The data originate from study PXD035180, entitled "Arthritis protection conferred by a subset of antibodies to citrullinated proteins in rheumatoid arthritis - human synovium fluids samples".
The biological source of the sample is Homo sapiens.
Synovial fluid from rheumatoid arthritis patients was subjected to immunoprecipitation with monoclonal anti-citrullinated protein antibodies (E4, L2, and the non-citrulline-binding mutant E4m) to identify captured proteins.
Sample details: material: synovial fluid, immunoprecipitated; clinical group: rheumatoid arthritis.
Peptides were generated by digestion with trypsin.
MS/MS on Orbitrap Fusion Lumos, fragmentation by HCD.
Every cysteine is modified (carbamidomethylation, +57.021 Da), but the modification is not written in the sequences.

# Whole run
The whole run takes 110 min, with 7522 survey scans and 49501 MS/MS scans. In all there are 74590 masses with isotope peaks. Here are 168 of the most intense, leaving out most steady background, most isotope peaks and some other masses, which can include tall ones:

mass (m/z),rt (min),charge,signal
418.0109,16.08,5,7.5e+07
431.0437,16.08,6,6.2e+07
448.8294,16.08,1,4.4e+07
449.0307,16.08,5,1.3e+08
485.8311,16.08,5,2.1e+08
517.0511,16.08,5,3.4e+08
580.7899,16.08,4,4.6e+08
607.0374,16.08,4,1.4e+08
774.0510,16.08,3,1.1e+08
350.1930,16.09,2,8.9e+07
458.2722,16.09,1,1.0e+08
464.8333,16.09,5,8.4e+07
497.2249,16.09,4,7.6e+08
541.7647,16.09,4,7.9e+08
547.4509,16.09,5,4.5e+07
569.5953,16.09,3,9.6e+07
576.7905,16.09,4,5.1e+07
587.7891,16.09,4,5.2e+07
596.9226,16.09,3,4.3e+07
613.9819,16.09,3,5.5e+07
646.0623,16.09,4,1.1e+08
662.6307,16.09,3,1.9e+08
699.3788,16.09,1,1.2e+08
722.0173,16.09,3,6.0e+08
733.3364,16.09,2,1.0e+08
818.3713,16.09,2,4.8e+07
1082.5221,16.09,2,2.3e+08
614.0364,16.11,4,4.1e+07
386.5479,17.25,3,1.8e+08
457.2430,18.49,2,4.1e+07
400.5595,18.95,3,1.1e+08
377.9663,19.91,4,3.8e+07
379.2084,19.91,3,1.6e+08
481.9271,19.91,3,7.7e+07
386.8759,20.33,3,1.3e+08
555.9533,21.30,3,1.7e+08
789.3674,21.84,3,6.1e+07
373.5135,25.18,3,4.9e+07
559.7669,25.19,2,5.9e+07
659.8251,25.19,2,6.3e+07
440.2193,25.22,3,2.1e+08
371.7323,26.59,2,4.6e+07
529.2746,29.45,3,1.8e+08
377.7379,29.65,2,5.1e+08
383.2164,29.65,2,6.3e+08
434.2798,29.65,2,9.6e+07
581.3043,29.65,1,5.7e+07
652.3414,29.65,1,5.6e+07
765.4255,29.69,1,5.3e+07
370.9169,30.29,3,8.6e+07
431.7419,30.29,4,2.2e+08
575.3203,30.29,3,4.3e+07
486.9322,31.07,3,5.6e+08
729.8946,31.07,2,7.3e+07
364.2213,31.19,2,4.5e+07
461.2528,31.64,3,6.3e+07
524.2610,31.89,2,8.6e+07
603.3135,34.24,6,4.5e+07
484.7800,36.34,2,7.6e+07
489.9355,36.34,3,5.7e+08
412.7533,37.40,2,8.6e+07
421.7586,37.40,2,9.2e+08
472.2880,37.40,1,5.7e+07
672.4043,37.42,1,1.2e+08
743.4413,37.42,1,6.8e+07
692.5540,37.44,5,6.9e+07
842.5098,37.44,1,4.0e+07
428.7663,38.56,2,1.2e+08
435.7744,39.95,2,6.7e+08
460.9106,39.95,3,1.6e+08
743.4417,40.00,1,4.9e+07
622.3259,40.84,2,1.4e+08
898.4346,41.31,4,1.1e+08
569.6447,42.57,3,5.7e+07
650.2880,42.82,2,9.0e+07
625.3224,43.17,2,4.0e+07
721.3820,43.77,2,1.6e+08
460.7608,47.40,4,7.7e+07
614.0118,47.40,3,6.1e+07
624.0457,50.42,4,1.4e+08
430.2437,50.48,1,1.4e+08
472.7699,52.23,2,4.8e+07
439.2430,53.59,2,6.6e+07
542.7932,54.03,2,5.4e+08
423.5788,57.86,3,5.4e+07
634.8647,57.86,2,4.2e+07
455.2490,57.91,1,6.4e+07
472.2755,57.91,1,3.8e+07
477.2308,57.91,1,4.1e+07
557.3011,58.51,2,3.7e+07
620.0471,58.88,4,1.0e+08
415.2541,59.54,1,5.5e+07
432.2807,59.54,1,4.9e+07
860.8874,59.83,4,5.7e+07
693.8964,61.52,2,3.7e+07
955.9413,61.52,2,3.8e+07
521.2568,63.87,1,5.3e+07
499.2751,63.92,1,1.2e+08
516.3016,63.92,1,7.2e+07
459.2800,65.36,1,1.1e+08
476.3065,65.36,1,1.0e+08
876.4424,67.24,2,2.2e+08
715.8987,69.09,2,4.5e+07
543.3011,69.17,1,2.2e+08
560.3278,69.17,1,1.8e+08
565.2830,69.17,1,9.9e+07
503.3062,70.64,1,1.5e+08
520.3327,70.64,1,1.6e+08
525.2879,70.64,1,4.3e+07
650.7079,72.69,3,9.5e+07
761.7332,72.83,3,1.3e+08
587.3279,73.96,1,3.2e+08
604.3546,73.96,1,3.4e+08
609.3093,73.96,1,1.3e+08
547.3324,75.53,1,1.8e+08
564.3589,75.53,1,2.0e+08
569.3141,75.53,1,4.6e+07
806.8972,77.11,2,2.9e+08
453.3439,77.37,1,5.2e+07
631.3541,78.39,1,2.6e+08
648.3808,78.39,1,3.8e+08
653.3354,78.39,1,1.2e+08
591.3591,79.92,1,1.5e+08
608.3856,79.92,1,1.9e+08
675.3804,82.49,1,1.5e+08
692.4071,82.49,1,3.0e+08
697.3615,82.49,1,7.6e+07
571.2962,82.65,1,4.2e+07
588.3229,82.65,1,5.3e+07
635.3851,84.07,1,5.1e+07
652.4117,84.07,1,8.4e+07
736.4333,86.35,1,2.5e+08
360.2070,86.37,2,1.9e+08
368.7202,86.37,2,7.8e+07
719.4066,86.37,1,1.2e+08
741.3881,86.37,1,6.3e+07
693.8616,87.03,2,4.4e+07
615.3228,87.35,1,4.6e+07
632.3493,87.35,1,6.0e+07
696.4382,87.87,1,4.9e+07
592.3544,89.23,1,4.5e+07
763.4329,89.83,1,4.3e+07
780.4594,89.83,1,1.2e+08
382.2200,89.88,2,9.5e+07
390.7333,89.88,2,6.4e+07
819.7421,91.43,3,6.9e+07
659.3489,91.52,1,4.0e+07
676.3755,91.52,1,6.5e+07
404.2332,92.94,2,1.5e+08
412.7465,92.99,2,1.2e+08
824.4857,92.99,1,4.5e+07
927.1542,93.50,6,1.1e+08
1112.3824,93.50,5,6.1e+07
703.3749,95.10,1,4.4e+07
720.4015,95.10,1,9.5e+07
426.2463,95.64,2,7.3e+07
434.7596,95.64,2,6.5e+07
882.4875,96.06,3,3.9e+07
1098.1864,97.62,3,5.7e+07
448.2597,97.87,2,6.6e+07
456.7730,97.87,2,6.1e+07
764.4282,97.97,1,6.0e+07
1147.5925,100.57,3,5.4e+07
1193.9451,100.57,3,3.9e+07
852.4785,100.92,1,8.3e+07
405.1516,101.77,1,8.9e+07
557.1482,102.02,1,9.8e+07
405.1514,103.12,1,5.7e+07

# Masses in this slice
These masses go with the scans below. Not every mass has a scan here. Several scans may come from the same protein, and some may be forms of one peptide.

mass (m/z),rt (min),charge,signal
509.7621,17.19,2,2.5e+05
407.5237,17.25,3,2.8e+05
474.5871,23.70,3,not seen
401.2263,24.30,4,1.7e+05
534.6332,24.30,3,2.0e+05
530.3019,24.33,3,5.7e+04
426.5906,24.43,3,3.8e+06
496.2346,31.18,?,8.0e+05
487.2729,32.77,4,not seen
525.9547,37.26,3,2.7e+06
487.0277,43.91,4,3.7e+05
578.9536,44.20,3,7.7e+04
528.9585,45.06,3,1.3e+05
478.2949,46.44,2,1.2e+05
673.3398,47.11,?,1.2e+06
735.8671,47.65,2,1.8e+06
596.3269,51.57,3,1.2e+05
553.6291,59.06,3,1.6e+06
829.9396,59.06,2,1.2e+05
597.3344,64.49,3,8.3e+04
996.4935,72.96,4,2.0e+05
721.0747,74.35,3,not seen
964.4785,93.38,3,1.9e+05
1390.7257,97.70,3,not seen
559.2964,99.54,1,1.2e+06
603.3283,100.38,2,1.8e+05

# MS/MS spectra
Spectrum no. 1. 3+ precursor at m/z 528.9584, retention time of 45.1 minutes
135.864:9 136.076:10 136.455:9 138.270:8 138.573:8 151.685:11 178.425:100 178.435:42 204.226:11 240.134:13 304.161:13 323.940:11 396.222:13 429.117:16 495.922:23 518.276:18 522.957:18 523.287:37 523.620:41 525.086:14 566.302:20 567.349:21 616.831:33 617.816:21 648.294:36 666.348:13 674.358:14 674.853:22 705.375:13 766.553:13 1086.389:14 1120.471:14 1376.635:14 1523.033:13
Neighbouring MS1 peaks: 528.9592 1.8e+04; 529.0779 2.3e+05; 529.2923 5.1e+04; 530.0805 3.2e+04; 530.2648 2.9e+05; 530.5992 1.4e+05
Annotated peaks:
- y2, 304.16
- y5, 648.29
- y9++, 566.30
- y10++, 616.83
- b5, 567.35
- precursor-H2O+++, 522.96
- precursor-NH3+++, 523.29
- precursor-NH3+++ iso1, 523.62
Likeliest peptide: [Gln->pyro-Glu]-QIKTLIEKTNEER
Match confidence: 0.90

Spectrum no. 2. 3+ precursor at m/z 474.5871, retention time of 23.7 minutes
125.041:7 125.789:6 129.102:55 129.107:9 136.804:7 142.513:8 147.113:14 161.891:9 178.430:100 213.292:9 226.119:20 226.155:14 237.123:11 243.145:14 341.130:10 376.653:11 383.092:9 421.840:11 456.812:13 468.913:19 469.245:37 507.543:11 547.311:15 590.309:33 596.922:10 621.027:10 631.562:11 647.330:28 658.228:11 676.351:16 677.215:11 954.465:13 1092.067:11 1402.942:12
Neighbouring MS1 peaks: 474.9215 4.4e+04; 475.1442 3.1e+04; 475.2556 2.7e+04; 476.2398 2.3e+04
Annotated peaks:
- y1, 147.11
- y5, 547.31
- y6, 676.35
- y8, 954.47
- y10++, 590.31
- y11++, 647.33
- b2, 243.15
- y1-H2O, 129.10
- b2-NH3, 226.12
- precursor-NH3+++, 468.91
Likeliest peptide: KNPKFMETVAEK
Match confidence: 0.99

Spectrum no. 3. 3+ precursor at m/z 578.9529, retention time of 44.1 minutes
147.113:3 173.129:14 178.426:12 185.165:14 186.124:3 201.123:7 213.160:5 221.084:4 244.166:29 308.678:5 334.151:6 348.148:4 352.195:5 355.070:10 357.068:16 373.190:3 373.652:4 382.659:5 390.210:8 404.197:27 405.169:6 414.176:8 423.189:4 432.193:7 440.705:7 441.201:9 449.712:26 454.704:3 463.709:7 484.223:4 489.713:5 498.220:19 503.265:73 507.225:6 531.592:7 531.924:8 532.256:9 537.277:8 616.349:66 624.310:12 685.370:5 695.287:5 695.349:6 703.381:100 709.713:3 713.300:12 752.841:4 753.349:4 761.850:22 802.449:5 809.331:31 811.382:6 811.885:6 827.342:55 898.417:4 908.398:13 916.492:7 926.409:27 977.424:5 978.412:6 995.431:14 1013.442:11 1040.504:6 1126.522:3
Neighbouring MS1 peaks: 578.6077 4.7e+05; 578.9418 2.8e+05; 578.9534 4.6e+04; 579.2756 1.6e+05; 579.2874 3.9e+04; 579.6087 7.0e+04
Annotated peaks:
- y3, 390.21
- y4, 537.28
- y5, 624.31
- y6, 695.35
- y12++, 761.85
- y13++, 811.38
- b2, 213.16
- b8, 1040.50
- y12-H2O++, 752.84
- a2, 185.17
- y12-H2O++ iso1, 753.35
- y13++ iso1, 811.89
Likeliest peptide: LVYREYTDASFTNR
Match confidence: 0.90

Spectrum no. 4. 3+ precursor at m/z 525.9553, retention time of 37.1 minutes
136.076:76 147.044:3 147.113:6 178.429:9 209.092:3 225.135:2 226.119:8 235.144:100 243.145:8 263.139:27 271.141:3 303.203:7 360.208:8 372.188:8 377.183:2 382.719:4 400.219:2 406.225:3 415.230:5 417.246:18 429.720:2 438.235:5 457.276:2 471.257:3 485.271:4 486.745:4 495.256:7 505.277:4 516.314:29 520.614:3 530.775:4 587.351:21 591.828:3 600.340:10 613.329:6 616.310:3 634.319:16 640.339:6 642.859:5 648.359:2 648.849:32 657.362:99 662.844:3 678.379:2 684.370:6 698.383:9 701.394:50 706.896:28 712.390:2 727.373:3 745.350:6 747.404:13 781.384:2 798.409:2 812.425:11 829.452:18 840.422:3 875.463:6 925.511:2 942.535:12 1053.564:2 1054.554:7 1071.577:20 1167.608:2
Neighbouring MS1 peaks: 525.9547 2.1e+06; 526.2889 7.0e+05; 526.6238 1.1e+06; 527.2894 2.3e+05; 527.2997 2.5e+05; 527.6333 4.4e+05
Annotated peaks:
- y1, 147.11
- y3, 303.20
- y4, 417.25
- y5, 516.31
- y6, 587.35
- y7, 701.39
- y8, 829.45
- y8++, 415.23
- y9, 942.54
- y10, 1071.58
- y11++, 600.34
- y12++, 657.36
- y13++, 706.90
- b2, 263.14
- b3, 377.18
- b4, 505.28
- b5, 634.32
- b6, 747.40
- b7, 875.46
- b7++, 438.24
- b8++, 495.26
- b9++, 530.78
- y4-NH3, 400.22
- y7-NH3, 684.37
- y8-NH3, 812.43
- y9-NH3, 925.51
- y10-H2O, 1053.56
- y10-NH3, 1054.55
- y11-NH3++, 591.83
- y12-H2O++, 648.36
- y12-NH3++, 648.85
- y13-NH3++, 698.38
- b5-H2O, 616.31
- b7-NH3++, 429.72
- b8-NH3++, 486.75
- a2, 235.14
- internal-NK, 243.15
- internal-VNG, 271.14
- internal-NKE, 372.19
- internal-VNKE, 471.26
- internal-NKEI, 485.27
- imm Y, 136.08
Likeliest peptide: YVNKEIQNAVNGVK
Match confidence: 0.99

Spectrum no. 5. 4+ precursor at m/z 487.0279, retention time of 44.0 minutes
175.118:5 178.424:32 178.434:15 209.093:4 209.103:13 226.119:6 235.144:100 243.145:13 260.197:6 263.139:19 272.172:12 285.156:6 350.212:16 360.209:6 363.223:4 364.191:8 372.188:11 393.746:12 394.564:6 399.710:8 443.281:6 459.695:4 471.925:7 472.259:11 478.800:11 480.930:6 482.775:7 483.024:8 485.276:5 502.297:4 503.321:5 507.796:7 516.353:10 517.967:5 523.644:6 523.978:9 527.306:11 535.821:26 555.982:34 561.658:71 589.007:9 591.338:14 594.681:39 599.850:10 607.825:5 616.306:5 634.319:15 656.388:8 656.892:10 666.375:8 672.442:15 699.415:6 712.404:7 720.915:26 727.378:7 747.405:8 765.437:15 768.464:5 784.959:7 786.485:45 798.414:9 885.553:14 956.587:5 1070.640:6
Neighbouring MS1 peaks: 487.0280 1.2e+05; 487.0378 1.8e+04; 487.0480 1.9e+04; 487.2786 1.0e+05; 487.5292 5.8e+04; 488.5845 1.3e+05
Against scan 4, the neutral mass is about 369.24 Da heavier. Recurring here: that scan's b2, b5 and b6. Shifted by that mass: that scan's y1 to 516.35 (y4 here), y3 to 672.44 (y6 here), y4 to 786.49 (y7 here), y5 to 885.55 (y8 here), y6 to 956.59 (y9 here).
Annotated peaks:
- y2, 260.20
- y4, 516.35
- y6, 672.44
- y7, 786.49
- y7++, 393.75
- y8, 885.55
- y8++, 443.28
- y9, 956.59
- y9++, 478.80
- y10, 1070.64
- y10++, 535.82
- y11++, 599.85
- y12++, 656.39
- y13++, 720.92
- y14++, 784.96
- y14+++, 523.64
- y15+++, 561.66
- y16+++, 594.68
- b2, 263.14
- b5, 634.32
- b6, 747.41
- y10-NH3++, 527.31
- y11-NH3++, 591.34
- y13-NH3++, 712.40
- b5-H2O, 616.31
- a2, 235.14
- precursor-NH3++++, 482.78
- internal-NK, 243.15
- internal-NAV, 285.16
- internal-NKE, 372.19
- internal-NKEI, 485.28
- precursor-NH3++++ iso1, 483.02
- y14+++ iso1, 523.98
- y12++ iso1, 656.89
Likeliest peptide: YVNKEIQNAVNGVKQIK
Match confidence: 0.99

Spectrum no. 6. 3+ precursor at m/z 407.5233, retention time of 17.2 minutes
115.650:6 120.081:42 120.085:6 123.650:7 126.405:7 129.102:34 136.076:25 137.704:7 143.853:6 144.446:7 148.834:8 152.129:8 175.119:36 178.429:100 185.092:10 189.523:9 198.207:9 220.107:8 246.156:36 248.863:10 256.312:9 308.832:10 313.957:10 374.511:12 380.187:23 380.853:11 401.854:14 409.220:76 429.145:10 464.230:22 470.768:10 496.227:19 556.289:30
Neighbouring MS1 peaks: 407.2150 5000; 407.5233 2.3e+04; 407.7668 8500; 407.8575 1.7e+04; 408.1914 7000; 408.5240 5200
Annotated peaks:
- y1, 175.12
- y2, 246.16
- y3, 409.22
- y4, 556.29
- y7++, 496.23
- y7-CH4SO++, 464.23
- imm F, 120.08
- imm Y, 136.08
Likeliest peptide: QTCM[Oxidation]KFYAR
Match confidence: 0.99

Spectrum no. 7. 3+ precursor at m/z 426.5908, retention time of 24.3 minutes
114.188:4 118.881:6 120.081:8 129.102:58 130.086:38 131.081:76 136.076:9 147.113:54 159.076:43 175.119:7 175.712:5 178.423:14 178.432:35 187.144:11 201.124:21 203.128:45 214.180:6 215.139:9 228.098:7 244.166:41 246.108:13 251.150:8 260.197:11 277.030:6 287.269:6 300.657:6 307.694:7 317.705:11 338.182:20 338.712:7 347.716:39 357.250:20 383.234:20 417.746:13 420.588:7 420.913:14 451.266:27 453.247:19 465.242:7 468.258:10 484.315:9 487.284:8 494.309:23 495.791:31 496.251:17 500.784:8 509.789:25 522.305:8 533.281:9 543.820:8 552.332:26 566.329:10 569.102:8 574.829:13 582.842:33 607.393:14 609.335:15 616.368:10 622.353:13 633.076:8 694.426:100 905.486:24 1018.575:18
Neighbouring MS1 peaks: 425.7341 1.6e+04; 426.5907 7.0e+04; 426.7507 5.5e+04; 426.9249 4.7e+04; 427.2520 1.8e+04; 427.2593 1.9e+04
Annotated peaks:
- y1, 147.11
- y2, 260.20
- y3++, 187.14
- y5, 616.37
- y9++, 582.84
- b2, 215.14
- b7, 905.49
- b7++, 453.25
- b8, 1018.58
- b8++, 509.79
- b9++, 566.33
- y1-H2O, 129.10
- y1-NH3, 130.09
- y4-H2O, 484.32
- b8-H2O++, 500.78
- precursor-H2O+++, 420.59
- precursor-NH3+++, 420.91
- imm Y, 136.08
Likeliest peptide: LTRKYNELLK
Match confidence: 0.95

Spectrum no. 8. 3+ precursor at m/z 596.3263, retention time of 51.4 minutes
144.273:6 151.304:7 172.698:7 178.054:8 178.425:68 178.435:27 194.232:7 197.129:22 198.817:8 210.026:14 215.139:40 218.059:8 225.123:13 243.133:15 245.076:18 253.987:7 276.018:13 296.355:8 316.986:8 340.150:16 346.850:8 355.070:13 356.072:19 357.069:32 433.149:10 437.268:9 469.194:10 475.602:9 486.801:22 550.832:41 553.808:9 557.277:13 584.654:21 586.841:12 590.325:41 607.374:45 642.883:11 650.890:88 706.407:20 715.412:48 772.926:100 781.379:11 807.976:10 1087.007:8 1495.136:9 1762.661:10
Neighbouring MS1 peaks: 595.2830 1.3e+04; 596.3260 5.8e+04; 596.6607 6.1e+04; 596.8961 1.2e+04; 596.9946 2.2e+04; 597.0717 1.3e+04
Annotated peaks:
- y7++, 437.27
- y8++, 486.80
- y9++, 550.83
- y10++, 607.37
- y11++, 650.89
- y12++, 715.41
- y13++, 772.93
- b2, 243.13
- y12-H2O++, 706.41
- b2-H2O, 225.12
- b3-H2O, 340.15
- b4-H2O, 469.19
- a2, 215.14
- precursor-H2O+++, 590.33
- internal-DE, 245.08
Likeliest peptide: ELDESLQVAERLTRK
Match confidence: 0.99

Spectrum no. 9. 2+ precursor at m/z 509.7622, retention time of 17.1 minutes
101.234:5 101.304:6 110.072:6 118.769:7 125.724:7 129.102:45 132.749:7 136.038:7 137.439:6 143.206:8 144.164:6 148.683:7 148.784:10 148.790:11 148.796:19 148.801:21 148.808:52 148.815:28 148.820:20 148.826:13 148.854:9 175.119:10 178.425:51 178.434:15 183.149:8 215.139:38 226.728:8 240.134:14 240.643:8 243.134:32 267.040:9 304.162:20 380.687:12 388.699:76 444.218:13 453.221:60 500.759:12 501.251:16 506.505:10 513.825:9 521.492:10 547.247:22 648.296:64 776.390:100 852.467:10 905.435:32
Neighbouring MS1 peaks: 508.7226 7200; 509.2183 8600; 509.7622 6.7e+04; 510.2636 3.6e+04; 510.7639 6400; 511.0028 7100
Annotated peaks:
- y1, 175.12
- y2, 304.16
- y4, 547.25
- y5, 648.30
- y6, 776.39
- y6++, 388.70
- y7, 905.44
- y7++, 453.22
- b2, 243.13
- y7-H2O++, 444.22
- a2, 215.14
- precursor-H2O++, 500.76
- precursor-NH3++, 501.25
Likeliest peptide: IEKTNEER
Match confidence: 0.99

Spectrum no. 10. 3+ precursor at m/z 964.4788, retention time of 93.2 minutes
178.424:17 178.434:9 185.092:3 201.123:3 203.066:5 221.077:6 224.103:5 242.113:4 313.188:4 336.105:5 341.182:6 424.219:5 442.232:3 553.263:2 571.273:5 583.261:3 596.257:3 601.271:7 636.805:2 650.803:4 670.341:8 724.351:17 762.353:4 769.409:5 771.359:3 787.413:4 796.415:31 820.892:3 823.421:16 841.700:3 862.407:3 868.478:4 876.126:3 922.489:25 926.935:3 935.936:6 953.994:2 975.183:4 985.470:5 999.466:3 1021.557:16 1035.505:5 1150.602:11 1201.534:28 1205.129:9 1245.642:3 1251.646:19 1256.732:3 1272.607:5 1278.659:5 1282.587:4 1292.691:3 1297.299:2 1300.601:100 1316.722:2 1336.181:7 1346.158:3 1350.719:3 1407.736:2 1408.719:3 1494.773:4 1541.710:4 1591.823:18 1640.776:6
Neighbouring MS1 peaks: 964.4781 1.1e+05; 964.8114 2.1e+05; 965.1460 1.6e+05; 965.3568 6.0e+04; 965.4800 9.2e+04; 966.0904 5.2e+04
Annotated peaks:
- y2, 221.08
- y3, 336.11
- y5, 596.26
- y6, 724.35
- y7, 823.42
- y8, 922.49
- y9, 1021.56
- y10, 1150.60
- y11, 1251.65
- y12, 1350.72
- y13, 1407.74
- y14, 1494.77
- y15, 1591.82
- y15++, 796.42
- y26++, 1346.16
- b2, 201.12
- b10, 999.47
- b12, 1201.53
- b12++, 601.27
- b13, 1300.60
- b13++, 650.80
- b16, 1541.71
- b16++, 771.36
- b17, 1640.78
- b17++, 820.89
- b19++, 935.94
- b20++, 985.47
- b24++, 1205.13
- b25++, 1278.66
- b26++, 1336.18
- y2-H2O, 203.07
- y15-H2O++, 787.41
- b13-H2O, 1282.59
- b16-H2O++, 762.35
- b18-H2O++, 862.41
- b19-H2O++, 926.94
- a13, 1272.61
- internal-PS, 185.09
- internal-PSG-H2O, 224.10
- internal-PSG, 242.11
- internal-VPSG, 341.18
- internal-PSGVT, 442.23
- internal-PSGVTE, 571.27
Likeliest peptide: VTTVASHTSDSDVPSGVTEVVVKLFDSD
Match confidence: 0.99

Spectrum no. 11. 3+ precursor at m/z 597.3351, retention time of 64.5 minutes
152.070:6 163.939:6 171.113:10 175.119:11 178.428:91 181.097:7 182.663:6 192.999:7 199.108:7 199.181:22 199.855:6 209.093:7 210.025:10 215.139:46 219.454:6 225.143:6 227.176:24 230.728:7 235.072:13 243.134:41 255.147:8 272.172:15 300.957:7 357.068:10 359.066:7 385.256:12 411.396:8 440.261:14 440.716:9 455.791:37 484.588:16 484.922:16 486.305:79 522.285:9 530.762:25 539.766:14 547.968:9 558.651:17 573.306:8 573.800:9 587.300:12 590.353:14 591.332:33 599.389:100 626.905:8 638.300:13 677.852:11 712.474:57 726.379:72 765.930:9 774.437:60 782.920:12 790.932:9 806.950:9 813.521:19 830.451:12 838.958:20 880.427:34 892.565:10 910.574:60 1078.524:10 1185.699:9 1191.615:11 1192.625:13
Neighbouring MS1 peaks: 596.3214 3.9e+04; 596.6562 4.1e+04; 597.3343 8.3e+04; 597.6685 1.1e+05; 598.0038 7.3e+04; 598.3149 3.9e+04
Annotated peaks:
- y1, 175.12
- y2, 272.17
- y3, 385.26
- y4, 486.31
- y5, 599.39
- y6, 712.47
- y7, 813.52
- y8, 910.57
- y8++, 455.79
- y10, 1185.70
- y13++, 774.44
- y14++, 838.96
- b2, 243.13
- b7, 880.43
- b7++, 440.72
- b9, 1078.52
- b9++, 539.77
- b10, 1191.62
- y2-NH3, 255.15
- y8-H2O, 892.57
- y13-NH3++, 765.93
- y14-NH3++, 830.45
- b9-H2O++, 530.76
- b10-H2O++, 587.30
- a2, 215.14
- precursor-H2O+++, 591.33
- internal-PT-CO, 171.11
- internal-PT-H2O, 181.10
- internal-PT, 199.11
- internal-LL-CO, 199.18
- internal-LL, 227.18
- b10 iso1, 1192.63
Likeliest peptide: LEM[Oxidation]SKFQPTLLTLPR
Match confidence: 0.99

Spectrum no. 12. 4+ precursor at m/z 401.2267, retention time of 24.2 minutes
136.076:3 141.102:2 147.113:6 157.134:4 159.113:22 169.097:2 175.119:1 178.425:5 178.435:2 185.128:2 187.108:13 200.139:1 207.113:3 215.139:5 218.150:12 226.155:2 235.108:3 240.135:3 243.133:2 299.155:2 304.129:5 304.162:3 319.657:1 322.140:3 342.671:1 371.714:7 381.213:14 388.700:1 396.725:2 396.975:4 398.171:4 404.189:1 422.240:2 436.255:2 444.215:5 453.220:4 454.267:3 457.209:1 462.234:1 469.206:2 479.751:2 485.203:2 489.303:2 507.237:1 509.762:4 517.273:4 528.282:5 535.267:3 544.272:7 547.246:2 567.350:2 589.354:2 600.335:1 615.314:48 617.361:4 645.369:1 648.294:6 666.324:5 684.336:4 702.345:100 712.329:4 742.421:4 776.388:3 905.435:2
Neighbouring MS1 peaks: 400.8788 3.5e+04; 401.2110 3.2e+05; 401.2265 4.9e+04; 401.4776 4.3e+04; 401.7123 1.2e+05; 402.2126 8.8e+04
Against scan 9, this peptide measures about 583.37 Da heavier. Recurring here: that scan's y1, y2, y4, y5, y6, y6++, y7 and y7++.
Annotated peaks:
- y1, 175.12
- y2, 304.16
- y4, 547.25
- y5, 648.29
- y6, 776.39
- y6++, 388.70
- y7, 905.44
- y7++, 453.22
- y8++, 509.76
- y7-H2O++, 444.22
- b4-NH3, 454.27
- b5-NH3, 567.35
- precursor-H2O++++, 396.73
- precursor-NH3++++, 396.98
Likeliest peptide: QIKTLIEKTNEER
Match confidence: 0.90

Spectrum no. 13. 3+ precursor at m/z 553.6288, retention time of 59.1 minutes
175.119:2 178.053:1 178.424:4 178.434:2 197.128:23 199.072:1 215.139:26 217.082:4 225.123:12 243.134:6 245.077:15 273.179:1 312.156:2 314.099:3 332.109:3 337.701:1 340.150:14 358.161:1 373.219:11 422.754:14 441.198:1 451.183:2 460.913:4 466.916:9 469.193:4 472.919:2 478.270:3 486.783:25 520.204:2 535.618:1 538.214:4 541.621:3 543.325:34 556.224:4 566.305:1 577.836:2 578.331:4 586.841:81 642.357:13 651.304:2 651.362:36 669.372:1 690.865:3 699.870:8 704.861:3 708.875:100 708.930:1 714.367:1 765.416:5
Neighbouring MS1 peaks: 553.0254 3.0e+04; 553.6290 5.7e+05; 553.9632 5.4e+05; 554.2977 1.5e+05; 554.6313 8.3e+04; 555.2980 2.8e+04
Relative to scan 8, the neutral mass is about 128.09 Da lighter. Shared peaks include that scan's b2. Moved by the same mass, divided by the ion's charge: that scan's y7++ to 373.22 (y6++ here), y8++ to 422.75 (y7++ here), y9++ to 486.78 (y8++ here), y10++ to 543.33 (y9++ here), y11++ to 586.84 (y10++ here).
Annotated peaks:
- y1, 175.12
- y4++, 273.18
- y5++, 337.70
- y6++, 373.22
- y7++, 422.75
- y8++, 486.78
- y9++, 543.33
- y10++, 586.84
- y11++, 651.36
- y12++, 708.88
- y12+++, 472.92
- y13++, 765.42
- b2, 243.13
- b3, 358.16
- y8-NH3++, 478.27
- y10-H2O++, 577.84
- y10-NH3++, 578.33
- y11-H2O++, 642.36
- y12-H2O++, 699.87
- b2-H2O, 225.12
- b3-H2O, 340.15
- b4-H2O, 469.19
- b5-H2O, 556.22
- a2, 215.14
- internal-ES-H2O, 199.07
- internal-ES, 217.08
- internal-DE, 245.08
- internal-DES-H2O, 314.10
- internal-DES, 332.11
Likeliest peptide: ELDESLQVAERLTR
Match confidence: 0.99

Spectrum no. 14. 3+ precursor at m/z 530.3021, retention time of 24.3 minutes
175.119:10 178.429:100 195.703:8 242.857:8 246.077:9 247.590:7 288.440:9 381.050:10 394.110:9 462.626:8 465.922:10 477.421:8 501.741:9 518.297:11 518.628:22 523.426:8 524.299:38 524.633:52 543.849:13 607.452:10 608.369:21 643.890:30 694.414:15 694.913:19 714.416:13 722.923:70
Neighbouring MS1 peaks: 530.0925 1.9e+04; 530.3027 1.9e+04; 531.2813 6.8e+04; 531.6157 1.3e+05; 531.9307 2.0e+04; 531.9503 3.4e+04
Annotated peaks:
- y10++, 543.85
- y11++, 608.37
- y12++, 643.89
- y13++, 694.41
- y14++, 722.92
- y14-NH3++, 714.42
- precursor-H2O+++, 524.30
- precursor-H2O+++ iso1, 524.63
- y13++ iso1, 694.91
Likeliest peptide: GSGTAEVELKKGATLK
Match confidence: 0.90

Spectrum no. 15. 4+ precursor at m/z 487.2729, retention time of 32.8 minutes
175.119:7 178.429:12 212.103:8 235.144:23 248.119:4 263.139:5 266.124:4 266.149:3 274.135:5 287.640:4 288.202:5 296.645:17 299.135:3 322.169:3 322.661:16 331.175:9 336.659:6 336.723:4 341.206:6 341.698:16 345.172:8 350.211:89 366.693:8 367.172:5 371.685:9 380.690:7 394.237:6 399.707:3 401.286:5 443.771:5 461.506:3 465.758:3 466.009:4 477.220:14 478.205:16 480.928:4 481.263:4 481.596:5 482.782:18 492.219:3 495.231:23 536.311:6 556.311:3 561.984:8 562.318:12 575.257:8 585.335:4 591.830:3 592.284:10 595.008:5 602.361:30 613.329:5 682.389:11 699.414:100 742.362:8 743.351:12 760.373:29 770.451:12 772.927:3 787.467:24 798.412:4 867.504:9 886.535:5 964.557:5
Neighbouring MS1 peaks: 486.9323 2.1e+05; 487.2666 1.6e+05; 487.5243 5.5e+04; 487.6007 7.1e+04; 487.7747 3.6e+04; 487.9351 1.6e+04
Relative to scan 5, the neutral mass is about 0.98 Da heavier. Recurring here: that scan's b2. Shifted by that mass, divided by the ion's charge: scan 5's y7 to 787.47, y7++ to 394.24, y8 to 886.54, y8++ to 443.77, y10++ to 536.31.
Annotated peaks:
- y6++, 336.72
- y7, 787.47
- y7++, 394.24
- y8, 886.54
- y8++, 443.77
- y10++, 536.31
- y15+++, 561.98
- y16+++, 595.01
- b2, 263.14
- y11-NH3++, 591.83
- a2, 235.14
- y15+++ iso1, 562.32
Likeliest peptide: YVNKEIQNAVN[Deamidated]GVKQIK
Match confidence: 0.80

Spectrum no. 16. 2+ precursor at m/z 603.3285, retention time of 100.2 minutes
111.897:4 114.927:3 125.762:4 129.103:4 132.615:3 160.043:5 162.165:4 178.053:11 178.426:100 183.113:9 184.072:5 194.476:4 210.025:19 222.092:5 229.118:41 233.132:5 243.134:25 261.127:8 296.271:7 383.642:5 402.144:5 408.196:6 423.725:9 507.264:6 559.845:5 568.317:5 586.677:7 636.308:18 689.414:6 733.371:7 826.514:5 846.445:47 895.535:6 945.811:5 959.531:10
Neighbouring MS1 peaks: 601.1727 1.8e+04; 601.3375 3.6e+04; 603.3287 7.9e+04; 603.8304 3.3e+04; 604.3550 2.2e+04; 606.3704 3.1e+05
Annotated peaks:
- b2, 261.13
- b3, 408.20
- b4, 507.26
- b5, 636.31
- b7, 846.45
- b8, 959.53
- y2-H2O, 229.12
- b8-CH4SO, 895.54
- a2, 233.13
Likeliest peptide: M[Oxidation]LFVEPILEV
Match confidence: 0.99

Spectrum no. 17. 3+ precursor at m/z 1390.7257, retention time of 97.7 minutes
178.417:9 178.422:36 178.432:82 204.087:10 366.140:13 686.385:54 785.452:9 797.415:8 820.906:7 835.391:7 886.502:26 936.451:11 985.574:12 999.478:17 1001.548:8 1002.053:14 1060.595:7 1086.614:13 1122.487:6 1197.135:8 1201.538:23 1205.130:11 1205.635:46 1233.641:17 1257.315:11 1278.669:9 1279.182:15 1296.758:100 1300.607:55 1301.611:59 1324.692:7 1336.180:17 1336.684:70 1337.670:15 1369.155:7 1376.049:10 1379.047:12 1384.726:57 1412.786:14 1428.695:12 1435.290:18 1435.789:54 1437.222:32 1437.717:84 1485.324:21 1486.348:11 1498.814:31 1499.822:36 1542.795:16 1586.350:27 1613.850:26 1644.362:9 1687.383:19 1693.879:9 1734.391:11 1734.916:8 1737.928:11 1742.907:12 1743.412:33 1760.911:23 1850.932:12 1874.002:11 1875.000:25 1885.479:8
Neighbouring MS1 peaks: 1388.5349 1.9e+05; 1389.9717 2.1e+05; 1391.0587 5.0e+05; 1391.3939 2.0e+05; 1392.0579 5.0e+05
Annotated peaks:
- y6, 686.39
- y7, 785.45
- y8, 886.50
- y9, 985.57
- y10, 1086.61
- y12, 1296.76
- y14, 1498.81
- y15, 1613.85
- y16, 1760.91
- y17, 1874.00
- y18++, 1001.55
- y27++, 1435.29
- b8, 797.42
- b10, 999.48
- b12, 1201.54
- b13, 1300.61
- b17++, 820.91
- b24++, 1205.13
- b25++, 1278.67
- b26++, 1336.18
- b28++, 1437.22
- y16-H2O, 1742.91
- b28-NH3++, 1428.70
- precursor-NH3+++, 1384.73
- y18++ iso1, 1002.05
- b24++ iso1, 1205.64
- b13 iso1, 1301.61
- b26++ iso1, 1336.68
- y27++ iso1, 1435.79
- b28++ iso1, 1437.72
- y14 iso1, 1499.82
- y17 iso1, 1875.00
Likeliest peptide: VTTVASHTSDSDVPSGVTEVVVKLFDSDPITVTVPVEVSR isolated at M+1
Match confidence: 0.90

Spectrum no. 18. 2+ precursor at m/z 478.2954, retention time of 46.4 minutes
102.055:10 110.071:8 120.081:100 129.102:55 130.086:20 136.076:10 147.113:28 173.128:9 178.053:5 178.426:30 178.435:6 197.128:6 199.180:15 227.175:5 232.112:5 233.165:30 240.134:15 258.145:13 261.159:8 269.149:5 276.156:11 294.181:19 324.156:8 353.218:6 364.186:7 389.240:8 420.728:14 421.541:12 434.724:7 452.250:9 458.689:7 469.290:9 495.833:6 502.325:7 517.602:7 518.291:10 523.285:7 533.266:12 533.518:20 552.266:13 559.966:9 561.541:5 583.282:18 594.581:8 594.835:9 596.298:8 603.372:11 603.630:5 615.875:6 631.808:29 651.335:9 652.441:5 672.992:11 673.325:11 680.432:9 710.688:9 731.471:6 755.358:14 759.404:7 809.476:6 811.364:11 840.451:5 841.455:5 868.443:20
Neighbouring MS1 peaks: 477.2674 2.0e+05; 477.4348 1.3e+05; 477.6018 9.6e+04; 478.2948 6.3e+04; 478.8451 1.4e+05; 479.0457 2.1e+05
Annotated peaks:
- y1, 147.11
- y2, 276.16
- y3, 389.24
- y4, 502.33
- y5, 603.37
- y6, 731.47
- b3, 353.22
- b6, 680.43
- b7, 809.48
- y1-H2O, 129.10
- y1-NH3, 130.09
- y2-H2O, 258.15
- a2, 197.13
- a6, 652.44
- precursor-H2O++, 469.29
- imm E, 102.06
Likeliest peptide: [Gln->pyro-Glu]-QIKTLIEK
Match confidence: 0.99

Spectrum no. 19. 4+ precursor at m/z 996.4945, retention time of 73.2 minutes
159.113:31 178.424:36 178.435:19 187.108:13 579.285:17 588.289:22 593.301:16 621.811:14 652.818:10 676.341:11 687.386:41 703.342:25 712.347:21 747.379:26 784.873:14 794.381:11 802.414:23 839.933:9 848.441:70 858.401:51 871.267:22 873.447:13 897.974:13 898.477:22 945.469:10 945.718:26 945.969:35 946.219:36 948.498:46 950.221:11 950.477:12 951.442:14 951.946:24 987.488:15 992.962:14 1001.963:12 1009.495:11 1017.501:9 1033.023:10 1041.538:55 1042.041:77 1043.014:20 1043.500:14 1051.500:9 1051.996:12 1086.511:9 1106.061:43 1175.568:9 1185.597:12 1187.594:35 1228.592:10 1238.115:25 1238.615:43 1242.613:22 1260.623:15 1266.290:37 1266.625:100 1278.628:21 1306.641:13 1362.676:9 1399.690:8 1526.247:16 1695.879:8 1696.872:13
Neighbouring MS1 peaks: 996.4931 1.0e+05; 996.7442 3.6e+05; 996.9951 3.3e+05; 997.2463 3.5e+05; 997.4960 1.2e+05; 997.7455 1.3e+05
Annotated peaks:
- y6, 687.39
- y7, 802.41
- y8, 873.45
- y9, 987.49
- y11, 1185.60
- y11++, 593.30
- y12, 1242.61
- y12++, 621.81
- y16, 1695.88
- y16++, 848.44
- y17++, 897.97
- y18++, 948.50
- y19++, 1041.54
- y20++, 1106.06
- y21++, 1187.59
- y22++, 1238.12
- y27+++, 1017.50
- y35+++, 1266.29
- b2, 187.11
- b13, 1260.62
- b18++, 951.44
- b26++, 1399.69
- y16-NH3++, 839.93
- y19-NH3++, 1033.02
- b25-NH3++, 1362.68
- a2, 159.11
- internal-PSASHV, 579.29
- y17++ iso1, 898.48
- b18++ iso1, 951.95
- y19++ iso1, 1042.04
- y22++ iso1, 1238.62
- y35+++ iso1, 1266.63
- y16 iso1, 1696.87
Likeliest peptide: SVPPSASHVAPTETFTYEWTVPKEVGPTNADPVCLAK
Match confidence: 0.90

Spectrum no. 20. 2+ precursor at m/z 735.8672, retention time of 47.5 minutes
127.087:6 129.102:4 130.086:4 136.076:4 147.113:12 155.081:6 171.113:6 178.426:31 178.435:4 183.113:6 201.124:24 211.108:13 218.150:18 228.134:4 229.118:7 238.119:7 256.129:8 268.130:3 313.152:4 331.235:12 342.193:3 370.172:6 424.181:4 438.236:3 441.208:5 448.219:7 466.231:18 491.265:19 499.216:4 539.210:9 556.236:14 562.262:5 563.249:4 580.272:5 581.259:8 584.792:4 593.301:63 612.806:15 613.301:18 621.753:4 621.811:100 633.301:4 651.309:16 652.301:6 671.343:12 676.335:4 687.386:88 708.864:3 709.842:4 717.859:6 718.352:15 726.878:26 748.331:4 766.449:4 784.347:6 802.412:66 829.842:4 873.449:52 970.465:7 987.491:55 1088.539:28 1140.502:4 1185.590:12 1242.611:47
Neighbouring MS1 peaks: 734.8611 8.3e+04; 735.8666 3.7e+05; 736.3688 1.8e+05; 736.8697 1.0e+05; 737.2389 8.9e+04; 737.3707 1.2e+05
Against scan 19, the neutral mass is about 2512.23 Da lighter. The peaks in common include scan 19's y6, y7, y8, y9, y11, y11++, y12 and y12++.
Annotated peaks:
- y1, 147.11
- y2, 218.15
- y3, 331.24
- y4, 491.27
- y6, 687.39
- y7, 802.41
- y8, 873.45
- y9, 987.49
- y10, 1088.54
- y11, 1185.59
- y11++, 593.30
- y12, 1242.61
- y12++, 621.81
- y13++, 671.34
- b2, 229.12
- b8, 784.35
- b11, 1140.50
- y1-H2O, 129.10
- y1-NH3, 130.09
- y9-NH3, 970.47
- y11-NH3++, 584.79
- y12-H2O++, 612.81
- y12-NH3++, 613.30
- b2-H2O, 211.11
- b3-H2O, 268.13
- b5-H2O, 466.23
- b6-H2O, 580.27
- b6-NH3, 581.26
- b7-H2O, 651.31
- a2, 201.12
- internal-GP-CO, 127.09
- internal-GP, 155.08
- internal-GPT-H2O, 238.12
- internal-GPT, 256.13
- internal-PTN, 313.15
- internal-GPTN, 370.17
- internal-PTNAD, 499.22
Likeliest peptide: EVGPTNADPVCLAK
Match confidence: 0.99

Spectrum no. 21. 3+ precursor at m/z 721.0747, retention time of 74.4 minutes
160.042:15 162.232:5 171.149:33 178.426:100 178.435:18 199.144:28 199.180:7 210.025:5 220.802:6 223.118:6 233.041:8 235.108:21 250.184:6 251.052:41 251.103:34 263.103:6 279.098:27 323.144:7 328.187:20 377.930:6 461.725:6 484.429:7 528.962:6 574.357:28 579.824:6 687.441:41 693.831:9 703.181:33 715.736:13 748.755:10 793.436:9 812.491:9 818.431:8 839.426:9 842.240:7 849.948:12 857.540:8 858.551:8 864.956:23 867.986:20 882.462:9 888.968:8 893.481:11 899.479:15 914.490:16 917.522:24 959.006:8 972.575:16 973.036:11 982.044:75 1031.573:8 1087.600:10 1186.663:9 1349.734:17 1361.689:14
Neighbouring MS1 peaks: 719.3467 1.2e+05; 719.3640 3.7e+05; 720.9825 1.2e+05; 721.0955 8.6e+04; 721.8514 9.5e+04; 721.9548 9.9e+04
Annotated peaks:
- y5, 574.36
- y6, 687.44
- y8, 857.54
- y9, 972.58
- y10, 1087.60
- y11, 1186.66
- y12, 1349.73
- y16++, 867.99
- y17++, 917.52
- y18++, 982.04
- y19++, 1031.57
- b2, 199.14
- b3, 328.19
- b8, 812.49
- b13, 1361.69
- y18-H2O++, 973.04
- a2, 171.15
- y8 iso1, 858.55
Likeliest peptide: VVEVGSKIYVDDGLISLQVK
Match confidence: 0.99

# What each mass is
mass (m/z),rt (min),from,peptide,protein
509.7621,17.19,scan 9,IEKTNEER,CLU
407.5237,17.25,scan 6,QTCM[Oxidation]KFYAR,CLU
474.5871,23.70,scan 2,KNPKFMETVAEK,CLU
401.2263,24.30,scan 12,QIKTLIEKTNEER,CLU
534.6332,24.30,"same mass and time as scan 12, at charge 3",QIKTLIEKTNEER,CLU
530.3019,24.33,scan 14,GSGTAEVELKKGATLK,PKM
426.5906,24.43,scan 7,LTRKYNELLK,CLU
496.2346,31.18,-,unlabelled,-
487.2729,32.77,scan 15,YVNKEIQNAVN[Deamidated]GVKQIK (uncertain),"CLU, if the peptide is right"
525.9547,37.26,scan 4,YVNKEIQNAVNGVK,CLU
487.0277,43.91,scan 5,YVNKEIQNAVNGVKQIK,CLU
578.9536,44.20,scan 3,LVYREYTDASFTNR,CP
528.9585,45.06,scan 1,[Gln->pyro-Glu]-QIKTLIEKTNEER,CLU
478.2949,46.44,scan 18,[Gln->pyro-Glu]-QIKTLIEK,CLU
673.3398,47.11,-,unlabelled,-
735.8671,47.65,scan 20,EVGPTNADPVCLAK,CP
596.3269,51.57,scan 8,ELDESLQVAERLTRK,CLU
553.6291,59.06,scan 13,ELDESLQVAERLTR,CLU
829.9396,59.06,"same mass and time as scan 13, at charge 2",ELDESLQVAERLTR,CLU
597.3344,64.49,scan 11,LEM[Oxidation]SKFQPTLLTLPR,SERPING1
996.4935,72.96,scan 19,SVPPSASHVAPTETFTYEWTVPKEVGPTNADPVCLAK,CP
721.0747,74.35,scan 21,VVEVGSKIYVDDGLISLQVK,PKM
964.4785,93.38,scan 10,VTTVASHTSDSDVPSGVTEVVVKLFDSD,CLU
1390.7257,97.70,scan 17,VTTVASHTSDSDVPSGVTEVVVKLFDSDPITVTVPVEVSR isolated at M+1,CLU
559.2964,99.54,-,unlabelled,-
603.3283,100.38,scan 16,M[Oxidation]LFVEPILEV,SERPING1

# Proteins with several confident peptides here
- Scans 1, 2, 4, 5, 6, 7, 8, 9, 10, 12, 13, 17 and 18: 12 peptides of Clusterin (CLU, P10909). These scans cover residues 41-67, 119-127, 326-346 and 386-437 of its 449 residues. Scan 15 may belong here too.
- Scans 3, 19 and 20: 3 peptides of Ceruloplasmin (CP, P00450). These scans cover residues 423-436 and 501-537 of its 1065 residues.
- Scans 11 and 16: 2 peptides of Plasma protease C1 inhibitor (SERPING1, P05155). These scans cover residues 53-62 and 386-400 of its 500 residues.
- Scans 14 and 21: 2 peptides of Pyruvate kinase PKM (PKM, P14618). These scans cover residues 126-141 and 167-186 of its 531 residues.